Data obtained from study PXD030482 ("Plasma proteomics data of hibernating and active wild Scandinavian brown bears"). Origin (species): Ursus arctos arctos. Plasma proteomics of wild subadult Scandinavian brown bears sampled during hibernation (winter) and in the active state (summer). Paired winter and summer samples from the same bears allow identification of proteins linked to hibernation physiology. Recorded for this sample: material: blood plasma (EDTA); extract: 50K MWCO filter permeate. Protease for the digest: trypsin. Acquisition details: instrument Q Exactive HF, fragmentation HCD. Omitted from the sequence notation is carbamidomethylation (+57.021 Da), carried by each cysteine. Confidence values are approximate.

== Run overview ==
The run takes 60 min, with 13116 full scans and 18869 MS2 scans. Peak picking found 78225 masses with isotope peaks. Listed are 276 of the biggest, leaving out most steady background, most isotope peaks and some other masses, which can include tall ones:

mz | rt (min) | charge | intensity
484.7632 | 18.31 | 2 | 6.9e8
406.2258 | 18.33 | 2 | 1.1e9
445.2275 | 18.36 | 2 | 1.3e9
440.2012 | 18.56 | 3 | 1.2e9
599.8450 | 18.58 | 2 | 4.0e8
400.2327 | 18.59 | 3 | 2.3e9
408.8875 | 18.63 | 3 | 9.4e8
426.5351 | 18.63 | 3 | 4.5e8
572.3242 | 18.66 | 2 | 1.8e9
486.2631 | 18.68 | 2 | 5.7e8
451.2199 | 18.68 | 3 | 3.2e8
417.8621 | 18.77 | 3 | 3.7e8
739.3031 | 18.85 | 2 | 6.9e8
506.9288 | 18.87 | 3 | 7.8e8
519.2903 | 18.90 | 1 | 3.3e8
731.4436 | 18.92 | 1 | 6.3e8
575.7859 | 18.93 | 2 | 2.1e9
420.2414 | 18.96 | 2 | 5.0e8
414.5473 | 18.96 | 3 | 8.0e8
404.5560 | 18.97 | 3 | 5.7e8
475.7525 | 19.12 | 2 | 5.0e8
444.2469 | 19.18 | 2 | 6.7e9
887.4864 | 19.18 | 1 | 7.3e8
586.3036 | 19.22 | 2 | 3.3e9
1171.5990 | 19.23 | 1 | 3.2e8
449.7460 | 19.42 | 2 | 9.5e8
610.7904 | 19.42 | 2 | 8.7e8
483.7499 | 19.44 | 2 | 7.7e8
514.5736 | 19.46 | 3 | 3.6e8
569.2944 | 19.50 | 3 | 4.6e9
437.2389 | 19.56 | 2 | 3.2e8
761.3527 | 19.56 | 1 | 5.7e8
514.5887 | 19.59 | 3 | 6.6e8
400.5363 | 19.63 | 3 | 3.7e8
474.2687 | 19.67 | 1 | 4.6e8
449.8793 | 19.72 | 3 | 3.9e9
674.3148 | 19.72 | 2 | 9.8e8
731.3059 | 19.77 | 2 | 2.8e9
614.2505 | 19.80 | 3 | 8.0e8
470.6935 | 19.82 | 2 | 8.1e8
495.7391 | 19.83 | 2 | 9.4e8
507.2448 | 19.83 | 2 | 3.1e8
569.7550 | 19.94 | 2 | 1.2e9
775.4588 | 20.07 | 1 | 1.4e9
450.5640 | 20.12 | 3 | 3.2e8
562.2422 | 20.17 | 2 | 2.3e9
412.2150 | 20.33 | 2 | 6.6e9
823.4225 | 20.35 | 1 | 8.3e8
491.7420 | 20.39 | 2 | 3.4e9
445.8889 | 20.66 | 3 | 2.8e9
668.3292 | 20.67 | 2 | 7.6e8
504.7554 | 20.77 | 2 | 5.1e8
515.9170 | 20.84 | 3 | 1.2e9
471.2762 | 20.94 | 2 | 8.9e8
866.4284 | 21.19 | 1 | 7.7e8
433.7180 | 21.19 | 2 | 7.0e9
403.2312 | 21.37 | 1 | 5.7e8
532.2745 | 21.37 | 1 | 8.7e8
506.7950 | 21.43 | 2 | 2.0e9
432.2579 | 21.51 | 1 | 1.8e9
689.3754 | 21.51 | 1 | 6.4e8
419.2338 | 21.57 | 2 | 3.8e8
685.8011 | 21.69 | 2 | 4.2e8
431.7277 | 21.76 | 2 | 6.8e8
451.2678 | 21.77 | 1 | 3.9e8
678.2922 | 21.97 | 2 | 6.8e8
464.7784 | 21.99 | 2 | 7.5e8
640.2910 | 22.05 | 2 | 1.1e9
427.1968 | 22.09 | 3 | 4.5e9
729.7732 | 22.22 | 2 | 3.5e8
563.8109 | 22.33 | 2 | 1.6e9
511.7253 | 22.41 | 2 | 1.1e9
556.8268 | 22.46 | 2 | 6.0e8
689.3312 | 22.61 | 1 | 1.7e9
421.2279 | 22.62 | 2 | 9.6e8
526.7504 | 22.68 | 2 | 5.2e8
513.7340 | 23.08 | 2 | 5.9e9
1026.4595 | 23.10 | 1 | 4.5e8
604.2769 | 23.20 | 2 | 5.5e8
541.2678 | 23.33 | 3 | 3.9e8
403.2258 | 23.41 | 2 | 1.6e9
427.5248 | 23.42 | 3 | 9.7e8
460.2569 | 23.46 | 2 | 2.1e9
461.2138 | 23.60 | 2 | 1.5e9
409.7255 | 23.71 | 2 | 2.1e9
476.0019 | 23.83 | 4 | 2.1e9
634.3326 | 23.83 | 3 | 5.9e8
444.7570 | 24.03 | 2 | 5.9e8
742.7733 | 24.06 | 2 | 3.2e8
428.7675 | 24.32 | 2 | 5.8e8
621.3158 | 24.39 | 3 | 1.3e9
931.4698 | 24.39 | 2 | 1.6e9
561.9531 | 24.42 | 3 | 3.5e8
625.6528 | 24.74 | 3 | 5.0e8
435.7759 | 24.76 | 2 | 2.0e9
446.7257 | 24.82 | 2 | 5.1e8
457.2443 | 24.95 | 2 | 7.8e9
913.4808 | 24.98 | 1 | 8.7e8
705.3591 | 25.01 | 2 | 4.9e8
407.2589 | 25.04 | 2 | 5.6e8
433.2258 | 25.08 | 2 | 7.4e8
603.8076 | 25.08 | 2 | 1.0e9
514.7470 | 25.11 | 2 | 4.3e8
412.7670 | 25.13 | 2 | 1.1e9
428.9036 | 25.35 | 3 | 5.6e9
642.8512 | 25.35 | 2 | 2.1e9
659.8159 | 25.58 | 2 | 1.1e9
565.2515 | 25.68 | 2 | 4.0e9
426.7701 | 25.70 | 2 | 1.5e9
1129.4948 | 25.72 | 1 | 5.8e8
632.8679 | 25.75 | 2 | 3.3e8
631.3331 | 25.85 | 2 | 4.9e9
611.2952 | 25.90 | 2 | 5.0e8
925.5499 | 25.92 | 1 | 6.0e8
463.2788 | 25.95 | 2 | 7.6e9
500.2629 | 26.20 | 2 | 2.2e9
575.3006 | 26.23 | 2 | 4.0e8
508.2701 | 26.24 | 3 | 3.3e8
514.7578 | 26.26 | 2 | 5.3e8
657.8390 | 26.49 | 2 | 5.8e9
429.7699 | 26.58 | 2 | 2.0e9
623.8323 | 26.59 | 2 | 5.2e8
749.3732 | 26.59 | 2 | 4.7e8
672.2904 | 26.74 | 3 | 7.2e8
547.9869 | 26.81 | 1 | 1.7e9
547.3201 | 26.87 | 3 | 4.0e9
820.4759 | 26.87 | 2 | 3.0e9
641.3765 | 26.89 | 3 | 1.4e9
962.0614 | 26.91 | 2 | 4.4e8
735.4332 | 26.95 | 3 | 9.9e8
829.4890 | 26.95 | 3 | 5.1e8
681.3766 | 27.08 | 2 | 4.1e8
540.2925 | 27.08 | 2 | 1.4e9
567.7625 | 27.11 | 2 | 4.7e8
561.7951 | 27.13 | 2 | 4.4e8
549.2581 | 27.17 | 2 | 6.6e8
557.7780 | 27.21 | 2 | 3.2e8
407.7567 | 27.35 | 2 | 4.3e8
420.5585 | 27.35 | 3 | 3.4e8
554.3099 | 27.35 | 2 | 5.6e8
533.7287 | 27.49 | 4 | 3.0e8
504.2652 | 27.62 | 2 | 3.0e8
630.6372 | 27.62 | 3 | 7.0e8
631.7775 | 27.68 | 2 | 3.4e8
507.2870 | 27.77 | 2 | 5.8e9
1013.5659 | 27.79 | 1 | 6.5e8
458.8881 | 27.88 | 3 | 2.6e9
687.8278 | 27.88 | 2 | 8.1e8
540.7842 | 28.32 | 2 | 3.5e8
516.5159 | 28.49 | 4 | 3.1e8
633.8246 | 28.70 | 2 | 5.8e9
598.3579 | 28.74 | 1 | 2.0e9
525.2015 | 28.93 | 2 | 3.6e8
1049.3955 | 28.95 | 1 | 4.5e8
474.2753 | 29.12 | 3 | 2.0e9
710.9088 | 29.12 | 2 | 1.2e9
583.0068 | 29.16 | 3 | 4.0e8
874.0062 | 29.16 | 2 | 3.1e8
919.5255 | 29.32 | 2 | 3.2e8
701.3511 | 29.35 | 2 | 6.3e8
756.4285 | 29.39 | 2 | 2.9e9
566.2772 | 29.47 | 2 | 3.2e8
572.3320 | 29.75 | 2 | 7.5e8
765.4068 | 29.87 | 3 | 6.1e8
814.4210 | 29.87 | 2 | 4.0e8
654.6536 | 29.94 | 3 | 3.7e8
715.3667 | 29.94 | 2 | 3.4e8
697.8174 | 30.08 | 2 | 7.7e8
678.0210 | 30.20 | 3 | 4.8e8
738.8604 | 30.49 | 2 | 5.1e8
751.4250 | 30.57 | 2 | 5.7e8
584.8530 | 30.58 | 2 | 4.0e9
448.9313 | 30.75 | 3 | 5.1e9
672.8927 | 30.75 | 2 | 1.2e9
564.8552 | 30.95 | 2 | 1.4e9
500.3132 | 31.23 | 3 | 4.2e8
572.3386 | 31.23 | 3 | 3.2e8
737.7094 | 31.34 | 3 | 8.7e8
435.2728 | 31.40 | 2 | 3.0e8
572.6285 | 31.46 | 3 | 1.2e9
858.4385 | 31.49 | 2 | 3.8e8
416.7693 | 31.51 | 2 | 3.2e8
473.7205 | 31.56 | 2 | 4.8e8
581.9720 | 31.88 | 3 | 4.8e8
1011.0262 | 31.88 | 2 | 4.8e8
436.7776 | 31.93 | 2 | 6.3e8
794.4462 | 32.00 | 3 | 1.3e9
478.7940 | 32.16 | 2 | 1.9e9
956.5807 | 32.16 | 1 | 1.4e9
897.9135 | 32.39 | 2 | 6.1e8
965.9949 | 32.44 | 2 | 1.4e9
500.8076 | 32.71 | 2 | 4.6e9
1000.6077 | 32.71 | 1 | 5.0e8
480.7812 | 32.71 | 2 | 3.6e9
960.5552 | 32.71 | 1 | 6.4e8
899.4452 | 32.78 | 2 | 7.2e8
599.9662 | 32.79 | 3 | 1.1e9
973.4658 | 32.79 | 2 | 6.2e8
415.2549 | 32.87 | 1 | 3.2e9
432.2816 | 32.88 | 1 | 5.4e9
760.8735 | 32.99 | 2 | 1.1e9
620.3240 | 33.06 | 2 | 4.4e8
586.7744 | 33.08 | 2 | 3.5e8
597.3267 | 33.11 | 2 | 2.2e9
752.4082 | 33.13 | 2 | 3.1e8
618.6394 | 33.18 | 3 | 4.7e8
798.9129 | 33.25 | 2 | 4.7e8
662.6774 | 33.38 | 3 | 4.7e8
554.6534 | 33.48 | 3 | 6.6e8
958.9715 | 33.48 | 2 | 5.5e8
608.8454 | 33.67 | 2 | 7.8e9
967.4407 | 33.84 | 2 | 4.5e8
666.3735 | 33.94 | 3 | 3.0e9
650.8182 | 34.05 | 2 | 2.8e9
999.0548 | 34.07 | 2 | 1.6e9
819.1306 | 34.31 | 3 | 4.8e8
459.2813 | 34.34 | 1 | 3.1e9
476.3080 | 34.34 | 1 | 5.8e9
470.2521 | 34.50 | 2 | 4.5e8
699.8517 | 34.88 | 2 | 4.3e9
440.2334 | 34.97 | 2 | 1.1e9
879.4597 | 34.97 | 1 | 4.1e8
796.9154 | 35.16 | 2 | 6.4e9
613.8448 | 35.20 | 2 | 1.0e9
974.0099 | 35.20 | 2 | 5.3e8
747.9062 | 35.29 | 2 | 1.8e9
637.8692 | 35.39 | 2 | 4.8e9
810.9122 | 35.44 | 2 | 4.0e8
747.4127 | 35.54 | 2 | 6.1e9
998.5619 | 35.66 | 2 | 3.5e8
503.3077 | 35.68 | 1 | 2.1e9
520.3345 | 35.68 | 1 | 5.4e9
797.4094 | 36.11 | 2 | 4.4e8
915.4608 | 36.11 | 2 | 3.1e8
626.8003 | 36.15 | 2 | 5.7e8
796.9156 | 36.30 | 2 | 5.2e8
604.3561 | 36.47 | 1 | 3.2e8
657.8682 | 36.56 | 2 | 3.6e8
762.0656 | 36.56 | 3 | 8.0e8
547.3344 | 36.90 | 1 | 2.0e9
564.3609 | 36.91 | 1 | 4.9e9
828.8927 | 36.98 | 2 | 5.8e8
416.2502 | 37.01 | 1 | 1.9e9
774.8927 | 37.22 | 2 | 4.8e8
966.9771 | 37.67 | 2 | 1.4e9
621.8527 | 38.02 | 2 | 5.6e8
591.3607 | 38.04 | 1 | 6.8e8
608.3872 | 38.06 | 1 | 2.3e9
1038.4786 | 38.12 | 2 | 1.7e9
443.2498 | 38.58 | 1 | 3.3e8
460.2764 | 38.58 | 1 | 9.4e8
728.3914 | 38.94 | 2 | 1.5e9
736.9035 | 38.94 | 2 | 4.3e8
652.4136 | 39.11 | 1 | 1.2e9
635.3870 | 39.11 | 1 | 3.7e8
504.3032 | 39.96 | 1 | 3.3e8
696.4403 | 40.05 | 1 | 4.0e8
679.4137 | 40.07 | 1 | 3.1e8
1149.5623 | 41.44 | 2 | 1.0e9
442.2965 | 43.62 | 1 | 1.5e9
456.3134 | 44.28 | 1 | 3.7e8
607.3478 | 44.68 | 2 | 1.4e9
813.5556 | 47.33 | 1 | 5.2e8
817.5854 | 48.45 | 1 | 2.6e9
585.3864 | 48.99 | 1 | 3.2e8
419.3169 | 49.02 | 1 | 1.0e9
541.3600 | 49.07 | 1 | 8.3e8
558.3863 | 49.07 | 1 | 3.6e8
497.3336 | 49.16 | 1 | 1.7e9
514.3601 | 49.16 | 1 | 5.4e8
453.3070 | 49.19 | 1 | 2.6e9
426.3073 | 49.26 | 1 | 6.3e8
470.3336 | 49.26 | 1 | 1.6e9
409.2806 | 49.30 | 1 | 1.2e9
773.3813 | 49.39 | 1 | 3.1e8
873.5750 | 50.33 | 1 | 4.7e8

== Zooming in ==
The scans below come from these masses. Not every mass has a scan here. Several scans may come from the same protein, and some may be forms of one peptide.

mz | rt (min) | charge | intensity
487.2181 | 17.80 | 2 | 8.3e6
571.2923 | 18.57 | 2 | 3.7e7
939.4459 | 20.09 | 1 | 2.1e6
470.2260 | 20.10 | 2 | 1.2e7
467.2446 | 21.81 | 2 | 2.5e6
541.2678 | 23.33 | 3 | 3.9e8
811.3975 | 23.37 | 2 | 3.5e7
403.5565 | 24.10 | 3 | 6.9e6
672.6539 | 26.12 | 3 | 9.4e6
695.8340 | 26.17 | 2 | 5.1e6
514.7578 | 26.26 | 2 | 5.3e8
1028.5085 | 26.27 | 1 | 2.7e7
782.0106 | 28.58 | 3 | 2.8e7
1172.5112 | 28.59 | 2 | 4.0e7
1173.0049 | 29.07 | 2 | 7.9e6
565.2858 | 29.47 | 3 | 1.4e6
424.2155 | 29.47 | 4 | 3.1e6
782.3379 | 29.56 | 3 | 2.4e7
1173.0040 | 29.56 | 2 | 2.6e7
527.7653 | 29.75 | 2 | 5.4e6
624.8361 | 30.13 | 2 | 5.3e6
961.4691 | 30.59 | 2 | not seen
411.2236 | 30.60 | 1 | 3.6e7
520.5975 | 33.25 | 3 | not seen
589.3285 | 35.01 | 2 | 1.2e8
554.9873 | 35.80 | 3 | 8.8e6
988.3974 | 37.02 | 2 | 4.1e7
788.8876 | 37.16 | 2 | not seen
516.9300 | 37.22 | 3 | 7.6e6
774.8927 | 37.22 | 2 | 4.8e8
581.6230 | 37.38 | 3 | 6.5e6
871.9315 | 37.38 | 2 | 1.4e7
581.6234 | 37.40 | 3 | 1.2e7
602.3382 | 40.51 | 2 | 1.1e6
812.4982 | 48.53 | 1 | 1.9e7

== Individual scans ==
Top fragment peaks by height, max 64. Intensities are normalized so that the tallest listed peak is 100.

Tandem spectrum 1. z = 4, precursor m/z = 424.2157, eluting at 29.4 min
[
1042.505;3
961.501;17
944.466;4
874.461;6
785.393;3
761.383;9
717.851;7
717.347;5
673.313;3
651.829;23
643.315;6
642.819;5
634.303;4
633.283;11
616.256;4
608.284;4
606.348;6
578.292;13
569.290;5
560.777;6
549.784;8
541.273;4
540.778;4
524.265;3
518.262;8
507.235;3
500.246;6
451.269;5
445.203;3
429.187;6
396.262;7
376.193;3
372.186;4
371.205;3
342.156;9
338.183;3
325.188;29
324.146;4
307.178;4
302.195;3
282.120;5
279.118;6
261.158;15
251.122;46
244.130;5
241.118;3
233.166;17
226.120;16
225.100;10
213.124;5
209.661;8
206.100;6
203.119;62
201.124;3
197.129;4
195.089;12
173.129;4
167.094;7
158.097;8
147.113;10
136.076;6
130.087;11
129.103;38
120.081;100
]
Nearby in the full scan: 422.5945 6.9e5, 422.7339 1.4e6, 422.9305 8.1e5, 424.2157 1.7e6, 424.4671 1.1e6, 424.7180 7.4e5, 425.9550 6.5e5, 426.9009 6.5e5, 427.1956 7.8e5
Possible peptides:
* IFMFGHSLKDEQNK	99%
Source protein: a variant or close relative of Alpha-1-acid glycoprotein (LOC103680130, A0A384DLK6, Ursus maritimus)
Assignments:
Imm-F	120.08
y1-H2O	129.10
y1-NH3	130.09
y1	147.11
int GH-CO	167.09
int SL-CO	173.13
int GH	195.09
int SL	201.12
int HS	225.10
a2	233.17
y2-NH3	244.13
y4-NH3(2+)	251.12
b2	261.16
int FM	279.12
int GHS	282.12
int HSL	338.18
int FGH	342.16
y3-H2O	371.21
y3-NH3	372.19
int FGHS	429.19
y4-H2O	500.25
y4	518.26
y9-H2O(2+)	540.78
y9-NH3(2+)	541.27
y9(2+)	549.78
y10-H2O(2+)	569.29
y10(2+)	578.29
y5-NH3	616.26
y5	633.28
y11-H2O(2+)	642.82
y11-NH3(2+)	643.32
y11(2+)	651.83
b12(2+)	717.35
b12(2+) iso1	717.85
y6	761.38
y7	874.46
y8-NH3	944.47
y8	961.50

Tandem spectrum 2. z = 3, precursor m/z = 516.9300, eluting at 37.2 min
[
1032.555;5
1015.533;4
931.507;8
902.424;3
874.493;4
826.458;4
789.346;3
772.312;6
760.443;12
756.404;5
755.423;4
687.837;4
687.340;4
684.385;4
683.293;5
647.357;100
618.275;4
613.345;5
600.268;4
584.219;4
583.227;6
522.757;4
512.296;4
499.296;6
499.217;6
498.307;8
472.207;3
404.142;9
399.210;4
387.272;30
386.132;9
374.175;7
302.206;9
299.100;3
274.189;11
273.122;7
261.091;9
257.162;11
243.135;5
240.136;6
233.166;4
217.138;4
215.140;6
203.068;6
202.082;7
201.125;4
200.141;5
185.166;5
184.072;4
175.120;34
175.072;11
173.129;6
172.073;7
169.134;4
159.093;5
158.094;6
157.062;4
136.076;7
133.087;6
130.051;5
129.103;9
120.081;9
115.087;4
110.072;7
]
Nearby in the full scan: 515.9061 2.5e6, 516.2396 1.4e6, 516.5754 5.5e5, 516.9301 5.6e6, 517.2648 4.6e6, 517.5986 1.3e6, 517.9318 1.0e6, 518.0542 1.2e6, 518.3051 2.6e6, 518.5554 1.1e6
Possible peptides:
* DSNSLTGNIMEIVR	99%
Source protein: Fibrinogen alpha chain (A0A452RFM8, Ursus americanus)
Assignments:
y1-NH3	158.09
int GN	172.07
int SL-CO	173.13
a2	175.07
y1	175.12
int SN-H2O	184.07
int SL	201.13
int SN	202.08
b2	203.07
int LT	215.14
int EI	243.14
y2-NH3	257.16
int ME	261.09
int TGN	273.12
y2	274.19
b3-H2O	299.10
int IME	374.18
b4-H2O	386.13
y3	387.27
b4	404.14
y4-H2O	498.31
b5-H2O	499.22
b6-H2O	600.27
b6	618.28
y5	647.36
y6	760.44
b8-NH3	772.31
b8	789.35
y7	874.49
b9	902.42
y8	931.51
y9-NH3	1015.53
y9	1032.56

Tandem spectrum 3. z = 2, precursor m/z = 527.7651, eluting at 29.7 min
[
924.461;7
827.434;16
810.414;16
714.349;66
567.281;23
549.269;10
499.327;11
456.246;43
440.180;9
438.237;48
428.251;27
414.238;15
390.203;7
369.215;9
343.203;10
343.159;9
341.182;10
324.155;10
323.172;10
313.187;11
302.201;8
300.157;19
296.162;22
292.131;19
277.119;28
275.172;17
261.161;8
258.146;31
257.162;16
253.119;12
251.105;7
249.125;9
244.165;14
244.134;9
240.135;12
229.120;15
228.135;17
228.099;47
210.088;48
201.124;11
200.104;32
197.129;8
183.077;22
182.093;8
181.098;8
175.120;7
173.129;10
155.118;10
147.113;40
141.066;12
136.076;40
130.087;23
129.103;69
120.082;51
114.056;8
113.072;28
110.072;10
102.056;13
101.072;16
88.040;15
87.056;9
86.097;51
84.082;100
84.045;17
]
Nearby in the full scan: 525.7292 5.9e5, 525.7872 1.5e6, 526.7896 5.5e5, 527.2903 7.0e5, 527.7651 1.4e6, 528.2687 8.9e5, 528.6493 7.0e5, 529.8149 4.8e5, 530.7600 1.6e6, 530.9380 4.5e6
Possible peptides:
* [Delta:H(2)C(2)]-NSLFEYQK	90%
Source protein: Fibrinogen alpha chain (A0A452RFM8, Ursus americanus)
Assignments:
Imm-E-H2O	84.05
Imm-K-NH3	84.08
Imm-L/I	86.10
Imm-N	87.06
Imm-Q	101.07
Imm-E	102.06
a1	113.07
Imm-F	120.08
y1-H2O	129.10
y1-NH3	130.09
Imm-Y	136.08
b1	141.07
y1	147.11
int SL-CO	173.13
a2	200.10
int SL	201.12
b2-H2O	210.09
b2	228.10
int FE-CO	249.13
y2-H2O	257.16
y2-NH3	258.15
int LF	261.16
y2	275.17
int FE	277.12
int YQ	292.13
a3	313.19
b3-H2O	323.17
b3-NH3	324.16
b3	341.18
int LFE	390.20
y3	438.24
y4-H2O	549.27
y4	567.28
y5	714.35
y6-NH3	810.41
y6	827.43

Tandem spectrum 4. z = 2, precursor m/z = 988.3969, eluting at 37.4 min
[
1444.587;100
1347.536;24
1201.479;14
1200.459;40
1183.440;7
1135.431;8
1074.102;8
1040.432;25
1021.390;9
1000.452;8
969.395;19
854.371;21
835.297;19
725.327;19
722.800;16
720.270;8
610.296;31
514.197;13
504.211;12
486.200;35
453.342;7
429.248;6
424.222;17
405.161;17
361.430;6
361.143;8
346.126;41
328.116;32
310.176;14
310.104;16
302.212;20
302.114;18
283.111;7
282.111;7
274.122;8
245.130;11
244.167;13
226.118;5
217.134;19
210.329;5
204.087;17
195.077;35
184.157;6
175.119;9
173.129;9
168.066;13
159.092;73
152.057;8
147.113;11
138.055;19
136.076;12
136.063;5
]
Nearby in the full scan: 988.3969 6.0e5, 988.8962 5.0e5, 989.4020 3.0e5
Possible peptides:
* ETDWPFCADEDWNYK	99%
Source protein: Fibrinogen alpha chain (A0A452RFM8, Ursus americanus)
Assignments:
Imm-Y	136.08
y1	147.11
Imm-W	159.09
int PF-CO	217.13
int PF	245.13
int DW	302.11
y2	310.18
b3-H2O	328.12
b3	346.13
int PFC	405.16
y3	424.22
b4-H2O	514.20
y4	610.30
int PFCADE	720.27
y11(2+)	722.80
y5	725.33
y6	854.37
y7	969.40
y8	1040.43
y9-NH3	1183.44
y9	1200.46
y10	1347.54
y11	1444.59

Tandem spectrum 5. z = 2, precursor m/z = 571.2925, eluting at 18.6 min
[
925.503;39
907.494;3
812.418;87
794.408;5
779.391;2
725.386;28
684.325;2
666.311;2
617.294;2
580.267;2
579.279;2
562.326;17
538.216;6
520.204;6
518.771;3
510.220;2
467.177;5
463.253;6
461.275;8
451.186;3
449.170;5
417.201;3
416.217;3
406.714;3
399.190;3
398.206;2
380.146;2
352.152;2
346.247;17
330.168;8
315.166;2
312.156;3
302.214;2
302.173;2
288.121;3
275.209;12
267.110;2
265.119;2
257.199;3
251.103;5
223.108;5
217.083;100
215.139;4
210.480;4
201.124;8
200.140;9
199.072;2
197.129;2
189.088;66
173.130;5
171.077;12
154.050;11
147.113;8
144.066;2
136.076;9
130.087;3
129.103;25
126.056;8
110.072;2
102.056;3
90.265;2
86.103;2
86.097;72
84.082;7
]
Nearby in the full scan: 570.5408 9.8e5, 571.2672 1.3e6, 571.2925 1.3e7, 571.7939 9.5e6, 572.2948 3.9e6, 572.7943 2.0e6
Possible peptides:
* SEISYTDAKK	99%
Source protein: Alpha-1-acid glycoprotein (LOC103680130, A0A384DLK6, Ursus maritimus)
Assignments:
Imm-K-NH3	84.08
Imm-L/I	86.10
Imm-E	102.06
y1-H2O	129.10
y1-NH3	130.09
Imm-Y	136.08
y1	147.11
int IS-CO	173.13
a2	189.09
b2-H2O	199.07
int AK	200.14
int IS	201.12
b2	217.08
int SY-CO	223.11
int SY	251.10
y2-H2O	257.20
int YT	265.12
y2	275.21
int TDA	288.12
a3	302.17
b3-H2O	312.16
int DAK	315.17
b3	330.17
y3	346.25
int SYT	352.15
int YTD	380.15
b4-H2O	399.19
y7(2+)	406.71
int TDAK	416.22
b4	417.20
int YTDA	451.19
y4	461.28
y8(2+)	463.25
int SYTD	467.18
y9-H2O(2+)	518.77
y5	562.33
b5	580.27
y6	725.39
y7-H2O	794.41
y7	812.42
y8-H2O	907.49
y8	925.50

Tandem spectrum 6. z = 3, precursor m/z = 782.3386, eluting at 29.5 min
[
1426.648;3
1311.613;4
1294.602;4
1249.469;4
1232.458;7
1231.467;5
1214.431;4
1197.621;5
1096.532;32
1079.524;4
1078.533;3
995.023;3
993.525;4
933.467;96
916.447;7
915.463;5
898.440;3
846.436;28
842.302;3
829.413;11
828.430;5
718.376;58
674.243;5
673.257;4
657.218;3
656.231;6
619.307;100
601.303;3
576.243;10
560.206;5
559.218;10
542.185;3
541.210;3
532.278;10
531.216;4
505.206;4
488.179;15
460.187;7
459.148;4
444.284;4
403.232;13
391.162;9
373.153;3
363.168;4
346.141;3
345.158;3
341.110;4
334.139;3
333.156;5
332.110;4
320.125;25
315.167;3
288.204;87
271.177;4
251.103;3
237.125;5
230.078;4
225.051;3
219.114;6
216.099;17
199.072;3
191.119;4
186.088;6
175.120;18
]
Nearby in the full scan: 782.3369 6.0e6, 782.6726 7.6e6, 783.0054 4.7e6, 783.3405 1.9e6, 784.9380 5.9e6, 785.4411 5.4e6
Possible peptides:
* GDFANAN[Deamidated]NNDNTYSQVSEDLR	75%
* GDFANANN[Deamidated]NDNTYSQVSEDLR	10%
* GDFANANNN[Deamidated]DNTYSQVSEDLR	10%
Too few site-determining ions to place the modification firmly.
Source protein: Fibrinogen alpha chain (A0A452RFM8, Ursus americanus)
Assignments for the leading candidate:
y1	175.12
int AN	186.09
int FA-CO	191.12
int NT	216.10
int FA	219.11
int N[Deamidated]N	230.08
int YS	251.10
y2-NH3	271.18
y2	288.20
int SQV	315.17
b3	320.13
int SED	332.11
int FAN	333.16
int DFA	334.14
a4	363.17
b4-H2O	373.15
b4	391.16
y3	403.23
int N[Deamidated]NND	459.15
b5-NH3	488.18
b5	505.21
y4	532.28
b6-NH3	559.22
b6	576.24
y5	619.31
b7-H2O	673.26
b7-NH3	674.24
y6	718.38
y7-H2O	828.43
y7-NH3	829.41
y7	846.44
y8-H2O	915.46
y8-NH3	916.45
y8	933.47
y9	1096.53
b12-H2O	1231.47
b12-NH3	1232.46
b12	1249.47
y11-NH3	1294.60
y11	1311.61
y12	1426.65

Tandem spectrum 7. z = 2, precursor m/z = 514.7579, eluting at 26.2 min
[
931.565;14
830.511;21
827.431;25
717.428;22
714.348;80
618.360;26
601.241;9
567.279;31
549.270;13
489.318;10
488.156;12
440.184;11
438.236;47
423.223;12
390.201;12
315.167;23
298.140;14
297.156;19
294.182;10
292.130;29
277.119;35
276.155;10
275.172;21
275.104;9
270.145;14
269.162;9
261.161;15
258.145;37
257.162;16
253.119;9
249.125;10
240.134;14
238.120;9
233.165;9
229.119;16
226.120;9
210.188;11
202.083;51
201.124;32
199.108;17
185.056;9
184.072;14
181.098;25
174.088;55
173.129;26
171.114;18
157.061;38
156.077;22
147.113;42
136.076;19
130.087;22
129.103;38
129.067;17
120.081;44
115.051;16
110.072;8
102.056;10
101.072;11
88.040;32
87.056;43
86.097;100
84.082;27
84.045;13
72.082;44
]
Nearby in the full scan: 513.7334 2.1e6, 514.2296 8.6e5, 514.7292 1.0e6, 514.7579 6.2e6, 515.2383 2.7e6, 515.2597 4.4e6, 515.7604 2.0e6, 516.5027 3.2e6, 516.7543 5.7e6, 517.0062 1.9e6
Compared with scan 3, this peptide measures about 26.01 Da lighter. Recurring here: that scan's y1, y2, y3, y4, y5 and y6. Moved by the same mass: scan 3's b2 to 202.08, b3 to 315.17.
Possible peptides:
* NSLFEYQK	99%
Source protein: Fibrinogen alpha chain (A0A452RFM8, Ursus americanus)
Assignments:
Imm-E-H2O	84.05
Imm-K-NH3	84.08
Imm-L/I	86.10
a1	87.06
Imm-Q	101.07
Imm-E	102.06
Imm-F	120.08
y1-H2O	129.10
y1-NH3	130.09
Imm-Y	136.08
y1	147.11
int SL-CO	173.13
a2	174.09
b2-H2O	184.07
b2-NH3	185.06
int SL	201.12
b2	202.08
int LF-CO	233.17
int FE-CO	249.13
y2-H2O	257.16
y2-NH3	258.15
int LF	261.16
y2	275.17
int FE	277.12
int YQ	292.13
b3-H2O	297.16
b3-NH3	298.14
b3	315.17
int LFE	390.20
y3	438.24
int FEY	440.18
y4-H2O	549.27
y4	567.28
y5	714.35
y6	827.43

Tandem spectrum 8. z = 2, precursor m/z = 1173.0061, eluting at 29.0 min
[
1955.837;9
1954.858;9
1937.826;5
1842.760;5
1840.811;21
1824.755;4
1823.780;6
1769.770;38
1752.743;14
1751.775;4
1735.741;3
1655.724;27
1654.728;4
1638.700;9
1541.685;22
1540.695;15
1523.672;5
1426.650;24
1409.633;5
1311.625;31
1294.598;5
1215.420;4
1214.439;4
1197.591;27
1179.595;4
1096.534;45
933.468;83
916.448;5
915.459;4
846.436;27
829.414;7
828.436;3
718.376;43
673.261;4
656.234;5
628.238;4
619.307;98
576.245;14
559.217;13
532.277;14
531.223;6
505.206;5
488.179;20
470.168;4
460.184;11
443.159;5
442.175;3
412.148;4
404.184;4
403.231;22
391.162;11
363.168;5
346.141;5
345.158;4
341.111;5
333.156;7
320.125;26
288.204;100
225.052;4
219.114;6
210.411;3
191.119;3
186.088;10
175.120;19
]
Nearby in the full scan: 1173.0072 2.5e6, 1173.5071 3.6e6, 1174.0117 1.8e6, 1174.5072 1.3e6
Possible peptides:
* GDFANANN[Deamidated]NDNTYSQVSEDLR	50%
* GDFANANNN[Deamidated]DNTYSQVSEDLR	45%
Too few site-determining ions to place the modification firmly.
Source protein: Fibrinogen alpha chain (A0A452RFM8, Ursus americanus)
Assignments for the leading candidate:
y1	175.12
int AN	186.09
int FA-CO	191.12
int FA	219.11
y2	288.20
b3	320.13
int FAN	333.16
a4	363.17
b4	391.16
y3	403.23
b5-NH3	488.18
b5	505.21
y4	532.28
b6-NH3	559.22
b6	576.25
y5	619.31
b7-NH3	673.26
y6	718.38
y7-NH3	829.41
y7	846.44
y8-H2O	915.46
y8-NH3	916.45
y8	933.47
y9	1096.53
y10	1197.59
y11-NH3	1294.60
y11	1311.63
y12-NH3	1409.63
y12	1426.65
y13-NH3	1523.67
y13	1540.70
y14-NH3	1638.70
y14	1655.72
y15-NH3	1752.74
y15	1769.77
y16-NH3	1823.78
y16	1840.81
y17-NH3	1937.83
y17	1954.86

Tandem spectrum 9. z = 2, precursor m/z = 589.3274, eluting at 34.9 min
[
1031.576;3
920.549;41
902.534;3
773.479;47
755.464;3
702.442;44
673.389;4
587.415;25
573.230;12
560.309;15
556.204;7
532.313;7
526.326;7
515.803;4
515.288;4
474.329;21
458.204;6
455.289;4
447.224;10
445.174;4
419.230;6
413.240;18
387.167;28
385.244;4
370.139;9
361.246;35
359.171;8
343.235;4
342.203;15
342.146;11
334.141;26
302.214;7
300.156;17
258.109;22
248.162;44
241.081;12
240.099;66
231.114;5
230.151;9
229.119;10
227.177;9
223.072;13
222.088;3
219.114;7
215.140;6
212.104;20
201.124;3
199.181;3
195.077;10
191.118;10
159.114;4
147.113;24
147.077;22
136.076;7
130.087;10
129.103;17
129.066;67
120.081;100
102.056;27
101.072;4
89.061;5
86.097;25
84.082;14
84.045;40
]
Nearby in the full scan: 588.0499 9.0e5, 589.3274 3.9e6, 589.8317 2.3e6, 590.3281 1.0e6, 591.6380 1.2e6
Possible peptides:
* EQFADLLLTK	99%
Source protein: Alpha-1-acid glycoprotein (LOC103680130, A0A384DLK6, Ursus maritimus)
Assignments:
Imm-E-H2O	84.05
Imm-K-NH3	84.08
Imm-L/I	86.10
Imm-Q	101.07
a1	102.06
Imm-F	120.08
y1-H2O	129.10
y1-NH3	130.09
y1	147.11
int FA-CO	191.12
int LL-CO	199.18
int DL-CO	201.12
int LT	215.14
int FA	219.11
int LL	227.18
int DL	229.12
y2-H2O	230.15
b2-H2O	240.10
b2-NH3	241.08
y2	248.16
b2	258.11
int ADL	300.16
int FAD	334.14
int DLL	342.20
y3-H2O	343.24
y3	361.25
b3-H2O	387.17
int ADLL	413.24
int FADL	447.22
int DLLL	455.29
b4-H2O	458.20
y4	474.33
y9-H2O(2+)	515.80
b5-H2O	573.23
y5	587.42
y6	702.44
y7-H2O	755.46
y7	773.48
y8-H2O	902.53
y8	920.55
y9-NH3	1031.58

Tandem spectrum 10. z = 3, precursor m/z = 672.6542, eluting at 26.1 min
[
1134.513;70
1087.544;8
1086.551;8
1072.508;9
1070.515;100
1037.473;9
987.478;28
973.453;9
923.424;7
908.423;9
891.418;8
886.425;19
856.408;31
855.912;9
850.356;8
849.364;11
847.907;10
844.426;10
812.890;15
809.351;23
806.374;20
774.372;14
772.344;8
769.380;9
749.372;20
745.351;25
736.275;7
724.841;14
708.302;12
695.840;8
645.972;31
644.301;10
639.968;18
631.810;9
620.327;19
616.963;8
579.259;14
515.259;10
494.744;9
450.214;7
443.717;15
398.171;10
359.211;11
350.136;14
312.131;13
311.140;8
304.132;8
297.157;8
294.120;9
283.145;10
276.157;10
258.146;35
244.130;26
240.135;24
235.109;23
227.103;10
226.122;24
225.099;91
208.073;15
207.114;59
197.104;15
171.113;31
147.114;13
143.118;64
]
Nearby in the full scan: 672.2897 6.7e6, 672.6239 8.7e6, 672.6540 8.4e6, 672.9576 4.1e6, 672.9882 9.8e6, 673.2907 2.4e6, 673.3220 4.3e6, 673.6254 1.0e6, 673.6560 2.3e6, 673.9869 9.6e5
Possible peptides:
* GLSFYADKPEVTEEQM[Oxidation]R	99%
Source protein: a variant or close relative of Alpha-1-acid glycoprotein (LOC103680130, A0A384DLK6, Ursus maritimus)
Assignments:
a2	143.12
b2	171.11
b3-H2O	240.14
b3	258.15
int YAD	350.14
int SFY	398.17
y3	450.21
y4-CH4SO	515.26
y4	579.26
y10(2+)	631.81
y5-CH4SO	644.30
y5	708.30
y12(2+)	724.84
y6-CH4SO	745.35
y13-CH4SO(2+)	774.37
y13(2+)	806.37
y6	809.35
y7-CH4SO	844.43
b15(2+)	847.91
y7	908.42
y15(2+)	923.42
y8	1037.47
y9-CH4SO	1070.52
y9	1134.51

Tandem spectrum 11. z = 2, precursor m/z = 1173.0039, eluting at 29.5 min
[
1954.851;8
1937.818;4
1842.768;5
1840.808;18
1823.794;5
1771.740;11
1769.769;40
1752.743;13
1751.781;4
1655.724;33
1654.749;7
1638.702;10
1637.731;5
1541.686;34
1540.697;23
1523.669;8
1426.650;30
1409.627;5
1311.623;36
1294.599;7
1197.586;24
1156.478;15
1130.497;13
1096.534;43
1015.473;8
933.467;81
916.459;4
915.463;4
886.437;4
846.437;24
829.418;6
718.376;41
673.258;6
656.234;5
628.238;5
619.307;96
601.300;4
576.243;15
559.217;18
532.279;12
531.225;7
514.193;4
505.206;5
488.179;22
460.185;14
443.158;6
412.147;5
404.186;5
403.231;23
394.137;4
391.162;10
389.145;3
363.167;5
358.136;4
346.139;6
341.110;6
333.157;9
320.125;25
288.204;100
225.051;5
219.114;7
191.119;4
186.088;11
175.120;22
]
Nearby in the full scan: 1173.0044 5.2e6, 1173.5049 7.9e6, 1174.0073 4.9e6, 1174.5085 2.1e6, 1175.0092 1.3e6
Possible peptides:
* GDFANANN[Deamidated]NDNTYSQVSEDLR	65%
* GDFANANNN[Deamidated]DNTYSQVSEDLR	30%
Too few site-determining ions to place the modification firmly.
Source protein: Fibrinogen alpha chain (A0A452RFM8, Ursus americanus)
Assignments for the leading candidate:
y1	175.12
int AN	186.09
int FA-CO	191.12
int FA	219.11
y2	288.20
b3	320.13
int FAN	333.16
a4	363.17
b4	391.16
y3	403.23
b5-NH3	488.18
b5	505.21
y4	532.28
b6-NH3	559.22
b6	576.24
y5-H2O	601.30
y5	619.31
b7-NH3	673.26
y6	718.38
y7-NH3	829.42
y7	846.44
y8-H2O	915.46
y8-H2O iso1	916.46
y8	933.47
y9	1096.53
y10	1197.59
y11-NH3	1294.60
y11	1311.62
y12-NH3	1409.63
y12	1426.65
y13-NH3	1523.67
y13	1540.70
y14-NH3	1638.70
y14	1655.72
y15-NH3	1752.74
y15	1769.77
y16-NH3	1823.79
y16	1840.81
y17-NH3	1937.82
y17	1954.85

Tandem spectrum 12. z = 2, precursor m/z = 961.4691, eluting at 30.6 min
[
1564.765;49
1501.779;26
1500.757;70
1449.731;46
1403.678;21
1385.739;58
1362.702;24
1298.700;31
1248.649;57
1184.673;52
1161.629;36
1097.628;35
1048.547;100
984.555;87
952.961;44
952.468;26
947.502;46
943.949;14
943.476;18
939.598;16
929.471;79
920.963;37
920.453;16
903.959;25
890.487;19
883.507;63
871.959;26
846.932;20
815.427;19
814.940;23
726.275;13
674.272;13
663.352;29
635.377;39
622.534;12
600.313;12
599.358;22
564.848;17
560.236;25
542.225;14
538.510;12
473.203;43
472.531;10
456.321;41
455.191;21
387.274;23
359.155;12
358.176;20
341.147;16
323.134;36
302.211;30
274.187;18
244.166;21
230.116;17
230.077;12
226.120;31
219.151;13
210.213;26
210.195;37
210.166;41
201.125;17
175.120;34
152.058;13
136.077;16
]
Compared with scan 2, this peptide measures about 373.16 Da heavier. The peaks in common include that scan's y1, y2 and y3.
Possible peptides:
* N[Deamidated]NKDSNSLTGNIM[Oxidation]EIVR	75%
* NN[Deamidated]KDSNSLTGNIM[Oxidation]EIVR	25%
Too few site-determining ions to place the modification firmly.
Source protein: Fibrinogen alpha chain (A0A452RFM8, Ursus americanus)
Assignments for the leading candidate:
y1	175.12
int SL	201.13
b2	230.08
y2	274.19
b3-NH3	341.15
b3	358.18
y3	387.27
b4-H2O	455.19
b4	473.20
b5-H2O	542.23
b5	560.24
y5	663.35
b6	674.27
y15-CH4SO(2+)	814.94
y15(2+)	846.93
y16-CH4SO(2+)	871.96
y8-CH4SO	883.51
y7	890.49
y16(2+)	903.96
y8-H2O	929.47
y8	947.50
p-H2O(2+)	952.47
p-NH3(2+)	952.96
y9-CH4SO	984.56
y9	1048.55
y10-CH4SO	1097.63
y10	1161.63
y11-CH4SO	1184.67
y11	1248.65
y12-CH4SO	1298.70
y12	1362.70
y13-CH4SO	1385.74
y13	1449.73
y14	1564.77

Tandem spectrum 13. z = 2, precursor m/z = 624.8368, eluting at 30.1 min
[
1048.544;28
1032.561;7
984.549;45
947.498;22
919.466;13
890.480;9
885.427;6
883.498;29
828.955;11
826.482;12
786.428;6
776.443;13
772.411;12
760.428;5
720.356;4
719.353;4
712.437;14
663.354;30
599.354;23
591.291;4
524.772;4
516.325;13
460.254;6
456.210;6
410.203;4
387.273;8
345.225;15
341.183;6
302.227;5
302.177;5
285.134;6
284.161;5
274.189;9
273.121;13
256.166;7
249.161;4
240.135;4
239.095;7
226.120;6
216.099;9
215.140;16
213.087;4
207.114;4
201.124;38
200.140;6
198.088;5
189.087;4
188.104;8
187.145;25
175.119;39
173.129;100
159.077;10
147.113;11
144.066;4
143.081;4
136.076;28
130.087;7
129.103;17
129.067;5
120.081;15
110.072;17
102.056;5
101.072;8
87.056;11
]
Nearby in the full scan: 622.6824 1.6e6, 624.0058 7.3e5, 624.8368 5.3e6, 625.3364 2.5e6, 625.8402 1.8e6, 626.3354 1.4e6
Compared with scan 2, this peptide measures about 300.11 Da lighter. The peaks in common include that scan's y1, y2 and y3.
Possible peptides:
* SLTGNIM[Oxidation]EIVR	99%
Source protein: Fibrinogen alpha chain (A0A452RFM8, Ursus americanus)
Assignments:
Imm-N	87.06
Imm-E	102.06
a2	173.13
y1	175.12
b2	201.12
int TGN	273.12
y2	274.19
b3-H2O	284.16
b4-H2O	341.18
y3	387.27
b5-NH3	456.21
y9(2+)	524.77
y5-CH4SO	599.35
y5	663.35
y6-CH4SO	712.44
y6	776.44
y7-CH4SO	826.48
y8-CH4SO	883.50
y7	890.48
y8	947.50
y9-CH4SO	984.55
y9	1048.54

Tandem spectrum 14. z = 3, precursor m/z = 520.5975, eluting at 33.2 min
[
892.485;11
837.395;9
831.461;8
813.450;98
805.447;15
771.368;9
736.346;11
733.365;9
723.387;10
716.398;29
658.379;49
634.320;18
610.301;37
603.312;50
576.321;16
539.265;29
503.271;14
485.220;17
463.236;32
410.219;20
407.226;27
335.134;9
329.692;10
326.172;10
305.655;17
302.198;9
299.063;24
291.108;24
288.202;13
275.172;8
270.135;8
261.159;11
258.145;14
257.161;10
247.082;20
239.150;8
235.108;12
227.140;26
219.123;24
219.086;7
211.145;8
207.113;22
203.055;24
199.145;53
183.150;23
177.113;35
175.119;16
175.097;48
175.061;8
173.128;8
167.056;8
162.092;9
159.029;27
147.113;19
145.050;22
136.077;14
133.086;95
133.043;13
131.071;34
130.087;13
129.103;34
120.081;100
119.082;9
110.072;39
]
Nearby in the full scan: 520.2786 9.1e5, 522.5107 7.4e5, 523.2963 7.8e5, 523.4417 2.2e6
Possible peptides:
* [Delta:H(2)C(2)]-VFHEAITCIGMQK	85%
* none of these	15%
Source protein: Alpha-1-acid glycoprotein (LOC103680130, A0A384DLK6, Ursus maritimus)
Assignments:
Imm-H	110.07
Imm-F	120.08
y1-H2O	129.10
y1-NH3	130.09
Imm-C(cam)	133.04
y1	147.11
y2-H2O	257.16
y2-NH3	258.15
b4(2+)	270.14
y2	275.17
b5(2+)	305.66
b3	410.22
y4	463.24
b4	539.27
y5	576.32
b5	610.30
b6	723.39
y6	736.35
y7	837.40

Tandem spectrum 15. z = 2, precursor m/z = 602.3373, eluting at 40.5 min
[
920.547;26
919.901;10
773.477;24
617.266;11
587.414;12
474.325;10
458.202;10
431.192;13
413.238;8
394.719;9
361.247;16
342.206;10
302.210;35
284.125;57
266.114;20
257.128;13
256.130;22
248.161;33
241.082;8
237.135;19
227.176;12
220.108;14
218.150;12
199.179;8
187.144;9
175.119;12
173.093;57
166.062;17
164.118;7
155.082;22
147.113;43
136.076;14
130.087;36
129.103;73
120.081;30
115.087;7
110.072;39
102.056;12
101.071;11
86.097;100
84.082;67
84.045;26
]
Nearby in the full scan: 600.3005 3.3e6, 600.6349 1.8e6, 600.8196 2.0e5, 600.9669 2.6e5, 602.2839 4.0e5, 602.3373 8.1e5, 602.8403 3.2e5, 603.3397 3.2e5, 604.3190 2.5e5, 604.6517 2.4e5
Compared with scan 9, the neutral mass is about 26.02 Da heavier. Recurring here: scan 9's y1, y2, y3, y4, y5, y7 and y8. Moved by the same mass: scan 9's b2 to 284.13.
Possible peptides:
* [Delta:H(2)C(2)]-EQFADLLLTK	90%
Source protein: Alpha-1-acid glycoprotein (LOC103680130, A0A384DLK6, Ursus maritimus)
Assignments:
Imm-E-H2O	84.05
Imm-K-NH3	84.08
Imm-L/I	86.10
Imm-Q	101.07
Imm-E	102.06
Imm-F	120.08
y1-H2O	129.10
y1-NH3	130.09
y1	147.11
int LL-CO	199.18
int LL	227.18
y2	248.16
a2	256.13
b2-H2O	266.11
b2	284.13
y3	361.25
int ADLL	413.24
b3	431.19
y4	474.33
y5	587.41
b5	617.27
y7	773.48
y8	920.55

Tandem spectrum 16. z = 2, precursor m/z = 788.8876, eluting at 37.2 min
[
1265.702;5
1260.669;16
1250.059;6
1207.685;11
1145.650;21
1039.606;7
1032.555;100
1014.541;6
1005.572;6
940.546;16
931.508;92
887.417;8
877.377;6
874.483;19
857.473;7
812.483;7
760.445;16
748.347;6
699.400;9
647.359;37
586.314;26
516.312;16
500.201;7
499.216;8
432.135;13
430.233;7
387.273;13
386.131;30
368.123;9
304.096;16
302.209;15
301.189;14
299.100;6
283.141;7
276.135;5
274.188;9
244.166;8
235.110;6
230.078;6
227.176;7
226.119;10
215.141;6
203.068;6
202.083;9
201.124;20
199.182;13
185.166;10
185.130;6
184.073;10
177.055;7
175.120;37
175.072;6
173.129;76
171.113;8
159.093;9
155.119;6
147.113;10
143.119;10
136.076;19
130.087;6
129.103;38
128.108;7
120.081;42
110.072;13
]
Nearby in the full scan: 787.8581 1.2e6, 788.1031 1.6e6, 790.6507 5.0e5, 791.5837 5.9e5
Relative to scan 2, this peptide measures about 27.99 Da heavier. The peaks in common include scan 2's y1, y2, y3, y5, y6, y7, y8 and y9. Shifted by that mass: that scan's b4 to 432.14.
Possible peptides:
* DSNS[Formyl]LTGNIMEIVR	90%
Source protein: Fibrinogen alpha chain (A0A452RFM8, Ursus americanus)
Assignments:
a2	175.07
y1	175.12
int SN-H2O	184.07
int SN	202.08
b2	203.07
int LT	215.14
int NS[Formyl]	230.08
y2	274.19
b3-H2O	299.10
y3	387.27
b4	432.14
y4	516.31
y5	647.36
y6	760.45
y7	874.48
y8	931.51
y9-H2O	1014.54
y9	1032.56
y10	1145.65
y11	1260.67

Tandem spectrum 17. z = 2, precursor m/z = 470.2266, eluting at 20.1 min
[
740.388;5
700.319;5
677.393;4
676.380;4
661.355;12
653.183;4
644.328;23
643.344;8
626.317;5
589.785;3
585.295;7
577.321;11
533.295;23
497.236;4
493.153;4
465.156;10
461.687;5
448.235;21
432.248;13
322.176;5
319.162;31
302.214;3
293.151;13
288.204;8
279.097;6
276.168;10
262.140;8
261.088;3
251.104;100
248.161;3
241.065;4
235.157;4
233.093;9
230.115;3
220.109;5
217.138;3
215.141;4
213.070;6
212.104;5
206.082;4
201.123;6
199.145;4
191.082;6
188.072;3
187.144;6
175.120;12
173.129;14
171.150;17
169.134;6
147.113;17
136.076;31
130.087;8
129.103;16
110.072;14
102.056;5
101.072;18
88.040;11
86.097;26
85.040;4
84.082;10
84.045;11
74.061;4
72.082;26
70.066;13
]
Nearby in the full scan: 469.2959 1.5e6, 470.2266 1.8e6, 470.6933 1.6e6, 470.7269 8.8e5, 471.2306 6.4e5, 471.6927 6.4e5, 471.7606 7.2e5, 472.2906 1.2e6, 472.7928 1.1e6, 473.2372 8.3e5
Possible peptides:
* DYQTIGDK	99%
Source protein: a variant or close relative of Alpha-1-acid glycoprotein (LOC103680130, A0A384DLK6, Ursus maritimus)
Assignments:
Imm-T	74.06
Imm-Q-NH3	84.05
Imm-K-NH3	84.08
Imm-L/I	86.10
a1	88.04
Imm-Q	101.07
y1-H2O	129.10
y1-NH3	130.09
Imm-Y	136.08
y1	147.11
int TI-CO	187.14
int QT-H2O	212.10
int TI	215.14
int QT	230.12
a2	251.10
b2-H2O	261.09
y2	262.14
b2	279.10
y3	319.16
y6-H2O(2+)	322.18
y4	432.25
y5	533.30
y6-H2O	643.34
y6-NH3	644.33
y6	661.36

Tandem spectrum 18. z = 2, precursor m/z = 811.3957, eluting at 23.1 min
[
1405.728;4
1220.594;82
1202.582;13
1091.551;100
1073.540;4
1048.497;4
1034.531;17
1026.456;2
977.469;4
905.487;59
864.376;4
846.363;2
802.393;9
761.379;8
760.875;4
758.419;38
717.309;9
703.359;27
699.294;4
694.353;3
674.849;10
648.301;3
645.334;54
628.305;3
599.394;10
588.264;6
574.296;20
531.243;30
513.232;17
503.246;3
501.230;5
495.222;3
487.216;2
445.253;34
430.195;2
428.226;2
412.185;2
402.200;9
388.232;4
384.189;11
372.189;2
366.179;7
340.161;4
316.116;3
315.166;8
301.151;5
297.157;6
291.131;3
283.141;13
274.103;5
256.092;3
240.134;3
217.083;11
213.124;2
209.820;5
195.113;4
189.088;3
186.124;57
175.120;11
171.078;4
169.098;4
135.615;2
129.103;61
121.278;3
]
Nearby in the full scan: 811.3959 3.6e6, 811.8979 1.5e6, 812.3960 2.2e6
Possible peptides:
* TDGKEGEFIAEGGGVR	99%
Source protein: Fibrinogen alpha chain (A0A452RFM8, Ursus americanus)
Assignments:
y1	175.12
int GK	186.12
a2	189.09
b2	217.08
b3-H2O	256.09
b3	274.10
int GKE-H2O	297.16
int DGK	301.15
int GKE	315.17
int EGE	316.12
int GKEG	372.19
b4-H2O	384.19
y4	388.23
b4	402.20
y5-NH3	428.23
int DGKE	430.20
y5	445.25
a5	503.25
b5-H2O	513.23
b5	531.24
y6	574.30
b6	588.26
y7-NH3	628.31
y7	645.33
y13(2+)	674.85
y14-H2O(2+)	694.35
b7-H2O	699.29
y14(2+)	703.36
b7	717.31
y8	758.42
y15(2+)	760.88
p-H2O(2+)	802.39
b8-H2O	846.36
b8	864.38
y9	905.49
b9	977.47
y10	1034.53
b10	1048.50
y11-H2O	1073.54
y11	1091.55
y12-H2O	1202.58
y12	1220.59

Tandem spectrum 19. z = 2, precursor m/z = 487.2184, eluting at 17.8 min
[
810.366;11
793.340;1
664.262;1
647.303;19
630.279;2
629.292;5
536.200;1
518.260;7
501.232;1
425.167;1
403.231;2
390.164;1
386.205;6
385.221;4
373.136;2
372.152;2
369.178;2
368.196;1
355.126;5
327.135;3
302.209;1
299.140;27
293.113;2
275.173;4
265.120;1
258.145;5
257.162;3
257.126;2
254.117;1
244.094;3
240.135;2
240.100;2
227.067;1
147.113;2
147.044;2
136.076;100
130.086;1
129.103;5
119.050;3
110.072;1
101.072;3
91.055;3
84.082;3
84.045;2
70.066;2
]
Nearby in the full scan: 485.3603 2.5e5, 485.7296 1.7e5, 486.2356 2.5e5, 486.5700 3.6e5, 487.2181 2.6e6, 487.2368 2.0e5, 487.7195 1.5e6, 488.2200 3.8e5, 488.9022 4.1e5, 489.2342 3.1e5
Possible peptides:
* YYEDQQK	99%
Source protein: Fibrinogen alpha chain (A0A452RFM8, Ursus americanus)
Assignments:
Imm-E-H2O	84.05
Imm-K-NH3	84.08
Imm-Q	101.07
y1-H2O	129.10
y1-NH3	130.09
Imm-Y	136.08
y1	147.11
int DQ	244.09
int QQ	257.13
y2-H2O	257.16
y2-NH3	258.15
int YE-CO	265.12
y2	275.17
int YE	293.11
a2	299.14
b2	327.14
int EDQ-H2O	355.13
int DQQ	372.15
int EDQ	373.14
y3-H2O	385.22
y3-NH3	386.21
y3	403.23
y4-NH3	501.23
y4	518.26
int YEDQ	536.20
y5-H2O	629.29
y5-NH3	630.28
y5	647.30
y6-NH3	793.34
y6	810.37

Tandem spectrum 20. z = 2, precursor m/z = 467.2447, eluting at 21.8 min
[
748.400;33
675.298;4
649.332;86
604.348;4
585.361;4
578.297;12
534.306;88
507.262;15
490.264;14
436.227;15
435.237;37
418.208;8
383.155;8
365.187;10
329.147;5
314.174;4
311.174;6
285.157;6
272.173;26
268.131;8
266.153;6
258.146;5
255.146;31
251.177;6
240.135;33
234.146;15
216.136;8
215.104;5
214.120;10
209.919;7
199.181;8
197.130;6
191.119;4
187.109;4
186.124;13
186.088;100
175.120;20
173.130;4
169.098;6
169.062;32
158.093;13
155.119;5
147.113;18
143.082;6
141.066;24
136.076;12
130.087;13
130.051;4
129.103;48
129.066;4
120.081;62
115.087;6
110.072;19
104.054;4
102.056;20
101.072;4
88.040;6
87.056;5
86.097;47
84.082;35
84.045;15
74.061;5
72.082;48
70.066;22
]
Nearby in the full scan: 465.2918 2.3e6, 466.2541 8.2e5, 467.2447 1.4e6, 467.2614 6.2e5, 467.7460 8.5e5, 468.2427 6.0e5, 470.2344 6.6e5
Possible peptides:
* ANVDVYPR	99%
Source protein: Complement factor H-related protein 5 isoform X1 (CFHR5, A0A384BM02, Ursus maritimus)
Assignments:
Imm-P	70.07
Imm-V	72.08
Imm-N	87.06
Imm-D	88.04
Imm-Y	136.08
a2	158.09
b2-NH3	169.06
y1	175.12
b2	186.09
int NV-CO	186.12
int VD-CO	187.11
int NV	214.12
int VD	215.10
y2-NH3	255.15
b3-NH3	268.13
y2	272.17
b3	285.16
int VDV	314.17
int NVD	329.15
b4-NH3	383.16
y3-NH3	418.21
y3	435.24
y4	534.31
y5	649.33
y6	748.40
Probably co-isolated: SKNSEEFAAAMSK, 3+, precursor 467.22. Ions: y1 147.11, b2 216.14, y2 234.15, y3 365.19, y4 436.23, y5 507.26, y6 578.30, b6 675.30

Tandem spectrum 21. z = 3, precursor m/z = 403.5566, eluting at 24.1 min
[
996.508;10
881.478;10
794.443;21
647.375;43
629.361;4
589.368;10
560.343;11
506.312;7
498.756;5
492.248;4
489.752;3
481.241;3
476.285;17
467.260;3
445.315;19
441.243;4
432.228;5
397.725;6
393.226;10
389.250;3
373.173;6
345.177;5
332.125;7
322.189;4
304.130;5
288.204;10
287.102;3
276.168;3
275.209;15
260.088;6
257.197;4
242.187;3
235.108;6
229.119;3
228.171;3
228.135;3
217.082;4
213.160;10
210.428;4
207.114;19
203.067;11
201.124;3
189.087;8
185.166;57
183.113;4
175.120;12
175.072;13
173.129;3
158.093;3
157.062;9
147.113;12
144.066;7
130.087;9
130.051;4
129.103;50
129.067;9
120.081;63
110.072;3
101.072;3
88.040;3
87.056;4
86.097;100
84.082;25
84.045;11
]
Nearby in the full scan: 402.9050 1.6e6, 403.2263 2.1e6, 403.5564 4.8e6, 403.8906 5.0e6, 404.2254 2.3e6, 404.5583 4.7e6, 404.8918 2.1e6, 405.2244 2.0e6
Possible peptides: not identified

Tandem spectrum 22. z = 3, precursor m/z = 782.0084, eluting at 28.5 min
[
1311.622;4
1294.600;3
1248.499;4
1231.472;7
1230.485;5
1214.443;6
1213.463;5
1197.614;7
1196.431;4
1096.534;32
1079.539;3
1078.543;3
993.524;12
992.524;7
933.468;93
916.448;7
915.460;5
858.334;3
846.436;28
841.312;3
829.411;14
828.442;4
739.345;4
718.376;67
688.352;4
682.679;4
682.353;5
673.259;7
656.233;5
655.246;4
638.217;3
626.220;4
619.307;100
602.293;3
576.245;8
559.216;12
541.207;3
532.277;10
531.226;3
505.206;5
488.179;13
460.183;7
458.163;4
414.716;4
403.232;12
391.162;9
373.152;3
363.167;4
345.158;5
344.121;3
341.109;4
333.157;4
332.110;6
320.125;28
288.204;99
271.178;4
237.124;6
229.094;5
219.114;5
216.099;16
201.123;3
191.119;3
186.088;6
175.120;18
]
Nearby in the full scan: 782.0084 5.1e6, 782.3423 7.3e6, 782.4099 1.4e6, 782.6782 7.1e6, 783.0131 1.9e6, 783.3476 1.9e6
Possible peptides:
* GDFANANNNDNTYSQVSEDLR	99%
Source protein: Fibrinogen alpha chain (A0A452RFM8, Ursus americanus)
Assignments:
y1	175.12
int AN	186.09
int FA-CO	191.12
int NT	216.10
int FA	219.11
int NN	229.09
y2-NH3	271.18
y2	288.20
b3	320.13
int SED	332.11
int FAN	333.16
int NND	344.12
a4	363.17
b4-H2O	373.15
b4	391.16
y3	403.23
y7-H2O(2+)	414.72
int NNND	458.16
b5-NH3	488.18
b5	505.21
y4	532.28
b6-NH3	559.22
b6	576.25
y5	619.31
b7-NH3	673.26
y6	718.38
y7-NH3	829.41
y7	846.44
y8-H2O	915.46
y8-NH3	916.45
y8	933.47
y9	1096.53
b12-H2O	1230.49
b12-NH3	1231.47
b12	1248.50
y11-NH3	1294.60
y11	1311.62

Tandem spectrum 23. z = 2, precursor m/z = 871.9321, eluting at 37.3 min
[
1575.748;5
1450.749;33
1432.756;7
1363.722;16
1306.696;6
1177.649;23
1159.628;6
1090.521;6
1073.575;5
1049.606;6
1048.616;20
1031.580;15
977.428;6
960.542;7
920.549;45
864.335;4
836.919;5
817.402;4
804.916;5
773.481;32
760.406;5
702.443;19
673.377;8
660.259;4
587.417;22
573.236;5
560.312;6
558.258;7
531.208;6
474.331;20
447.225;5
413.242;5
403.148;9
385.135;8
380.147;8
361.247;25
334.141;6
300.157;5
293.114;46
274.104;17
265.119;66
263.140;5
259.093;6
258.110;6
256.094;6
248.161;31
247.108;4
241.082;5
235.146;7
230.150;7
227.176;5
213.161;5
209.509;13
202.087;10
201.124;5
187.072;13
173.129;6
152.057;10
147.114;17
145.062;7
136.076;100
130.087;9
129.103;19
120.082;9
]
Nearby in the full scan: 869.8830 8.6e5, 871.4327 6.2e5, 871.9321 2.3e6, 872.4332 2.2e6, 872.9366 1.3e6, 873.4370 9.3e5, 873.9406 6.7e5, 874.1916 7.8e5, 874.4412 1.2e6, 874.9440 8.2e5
Against scan 9, the neutral mass is about 565.21 Da heavier. Shared peaks include that scan's y1, y2, y3, y4, y5, y6, y7 and y8.
Possible peptides:
* YESGEEQFADLLLTK	99%
Source protein: a variant or close relative of Alpha-1-acid glycoprotein (LOC103680130, A0A384DLK6, Ursus maritimus)
Assignments:
Imm-F	120.08
y1-H2O	129.10
y1-NH3	130.09
Imm-Y	136.08
int SG	145.06
y1	147.11
int GE	187.07
int LL	227.18
y2-H2O	230.15
int EE-H2O	241.08
y2	248.16
int ESG-H2O	256.09
int EQ	258.11
int EE	259.09
a2	265.12
int ESG	274.10
b2	293.11
int ADL	300.16
int FAD	334.14
y3	361.25
b3	380.15
int ESGE	403.15
int ADLL	413.24
int FADL	447.23
y4	474.33
y5	587.42
y6	702.44
y7	773.48
y8	920.55
y9-NH3	1031.58
y9	1048.62
y10	1177.65
y11	1306.70
y12	1363.72
y13	1450.75

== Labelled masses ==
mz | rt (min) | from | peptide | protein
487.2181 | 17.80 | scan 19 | YYEDQQK | Fibrinogen alpha chain (A0A452RFM8)
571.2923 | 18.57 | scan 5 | SEISYTDAKK | Alpha-1-acid glycoprotein (A0A384DLK6)
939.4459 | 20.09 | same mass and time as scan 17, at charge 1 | DYQTIGDK | a variant or close relative of Alpha-1-acid glycoprotein (A0A384DLK6)
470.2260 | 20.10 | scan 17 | DYQTIGDK | a variant or close relative of Alpha-1-acid glycoprotein (A0A384DLK6)
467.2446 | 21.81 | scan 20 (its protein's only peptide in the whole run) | ANVDVYPR | CFHR5 (rests on one peptide)
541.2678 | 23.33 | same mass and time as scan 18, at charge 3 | TDGKEGEFIAEGGGVR | Fibrinogen alpha chain (A0A452RFM8)
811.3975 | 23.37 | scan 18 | TDGKEGEFIAEGGGVR | Fibrinogen alpha chain (A0A452RFM8)
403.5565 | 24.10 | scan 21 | unknown | -
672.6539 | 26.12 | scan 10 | GLSFYADKPEVTEEQM[Oxidation]R | a variant or close relative of Alpha-1-acid glycoprotein (A0A384DLK6)
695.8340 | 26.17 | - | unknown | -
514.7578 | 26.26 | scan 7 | NSLFEYQK | Fibrinogen alpha chain (A0A452RFM8)
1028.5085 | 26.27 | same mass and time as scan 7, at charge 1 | NSLFEYQK | Fibrinogen alpha chain (A0A452RFM8)
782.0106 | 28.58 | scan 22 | GDFANANNNDNTYSQVSEDLR | Fibrinogen alpha chain (A0A452RFM8)
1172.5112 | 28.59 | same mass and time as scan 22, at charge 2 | GDFANANNNDNTYSQVSEDLR | Fibrinogen alpha chain (A0A452RFM8)
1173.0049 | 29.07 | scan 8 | GDFANANN[Deamidated]NDNTYSQVSEDLR (site uncertain) | Fibrinogen alpha chain (A0A452RFM8)
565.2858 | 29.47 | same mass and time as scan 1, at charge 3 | IFMFGHSLKDEQNK | a variant or close relative of Alpha-1-acid glycoprotein (A0A384DLK6)
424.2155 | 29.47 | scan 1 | IFMFGHSLKDEQNK | a variant or close relative of Alpha-1-acid glycoprotein (A0A384DLK6)
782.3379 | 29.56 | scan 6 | GDFANAN[Deamidated]NNDNTYSQVSEDLR (site uncertain) | Fibrinogen alpha chain (A0A452RFM8)
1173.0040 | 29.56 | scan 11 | GDFANANN[Deamidated]NDNTYSQVSEDLR (site uncertain) | Fibrinogen alpha chain (A0A452RFM8)
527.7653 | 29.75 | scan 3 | [Delta:H(2)C(2)]-NSLFEYQK | Fibrinogen alpha chain (A0A452RFM8)
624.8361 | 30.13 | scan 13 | SLTGNIM[Oxidation]EIVR | Fibrinogen alpha chain (A0A452RFM8)
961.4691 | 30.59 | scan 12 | N[Deamidated]NKDSNSLTGNIM[Oxidation]EIVR (site uncertain) | Fibrinogen alpha chain (A0A452RFM8)
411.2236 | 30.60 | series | likely an ethoxylated polymer, one of a series with steps of C2H4O | -
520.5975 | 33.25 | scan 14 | [Delta:H(2)C(2)]-VFHEAITCIGMQK | Alpha-1-acid glycoprotein (A0A384DLK6)
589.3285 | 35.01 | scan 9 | EQFADLLLTK | Alpha-1-acid glycoprotein (A0A384DLK6)
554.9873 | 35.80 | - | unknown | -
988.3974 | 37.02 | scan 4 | ETDWPFCADEDWNYK | Fibrinogen alpha chain (A0A452RFM8)
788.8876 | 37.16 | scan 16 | DSNS[Formyl]LTGNIMEIVR | Fibrinogen alpha chain (A0A452RFM8)
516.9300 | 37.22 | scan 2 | DSNSLTGNIMEIVR | Fibrinogen alpha chain (A0A452RFM8)
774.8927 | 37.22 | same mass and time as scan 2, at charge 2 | DSNSLTGNIMEIVR | Fibrinogen alpha chain (A0A452RFM8)
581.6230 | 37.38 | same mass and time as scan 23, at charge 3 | YESGEEQFADLLLTK | a variant or close relative of Alpha-1-acid glycoprotein (A0A384DLK6)
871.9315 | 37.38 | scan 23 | YESGEEQFADLLLTK | a variant or close relative of Alpha-1-acid glycoprotein (A0A384DLK6)
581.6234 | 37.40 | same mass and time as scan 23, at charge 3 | YESGEEQFADLLLTK | a variant or close relative of Alpha-1-acid glycoprotein (A0A384DLK6)
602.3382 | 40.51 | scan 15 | [Delta:H(2)C(2)]-EQFADLLLTK | Alpha-1-acid glycoprotein (A0A384DLK6)
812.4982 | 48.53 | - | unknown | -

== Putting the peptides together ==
- Scans 1, 5, 9, 10, 14, 15, 17 and 23: 7 peptides of Alpha-1-acid glycoprotein (LOC103680130, A0A384DLK6, Ursus maritimus) or of its close relatives.
- Scans 2, 3, 4, 6, 7, 8, 11, 12, 13, 16, 18, 19 and 22: 8 peptides of Fibrinogen alpha chain (A0A452RFM8, Ursus americanus). These scans cover residues 20-35, 49-63, 90-135 and 196-202 of its 1064 residues.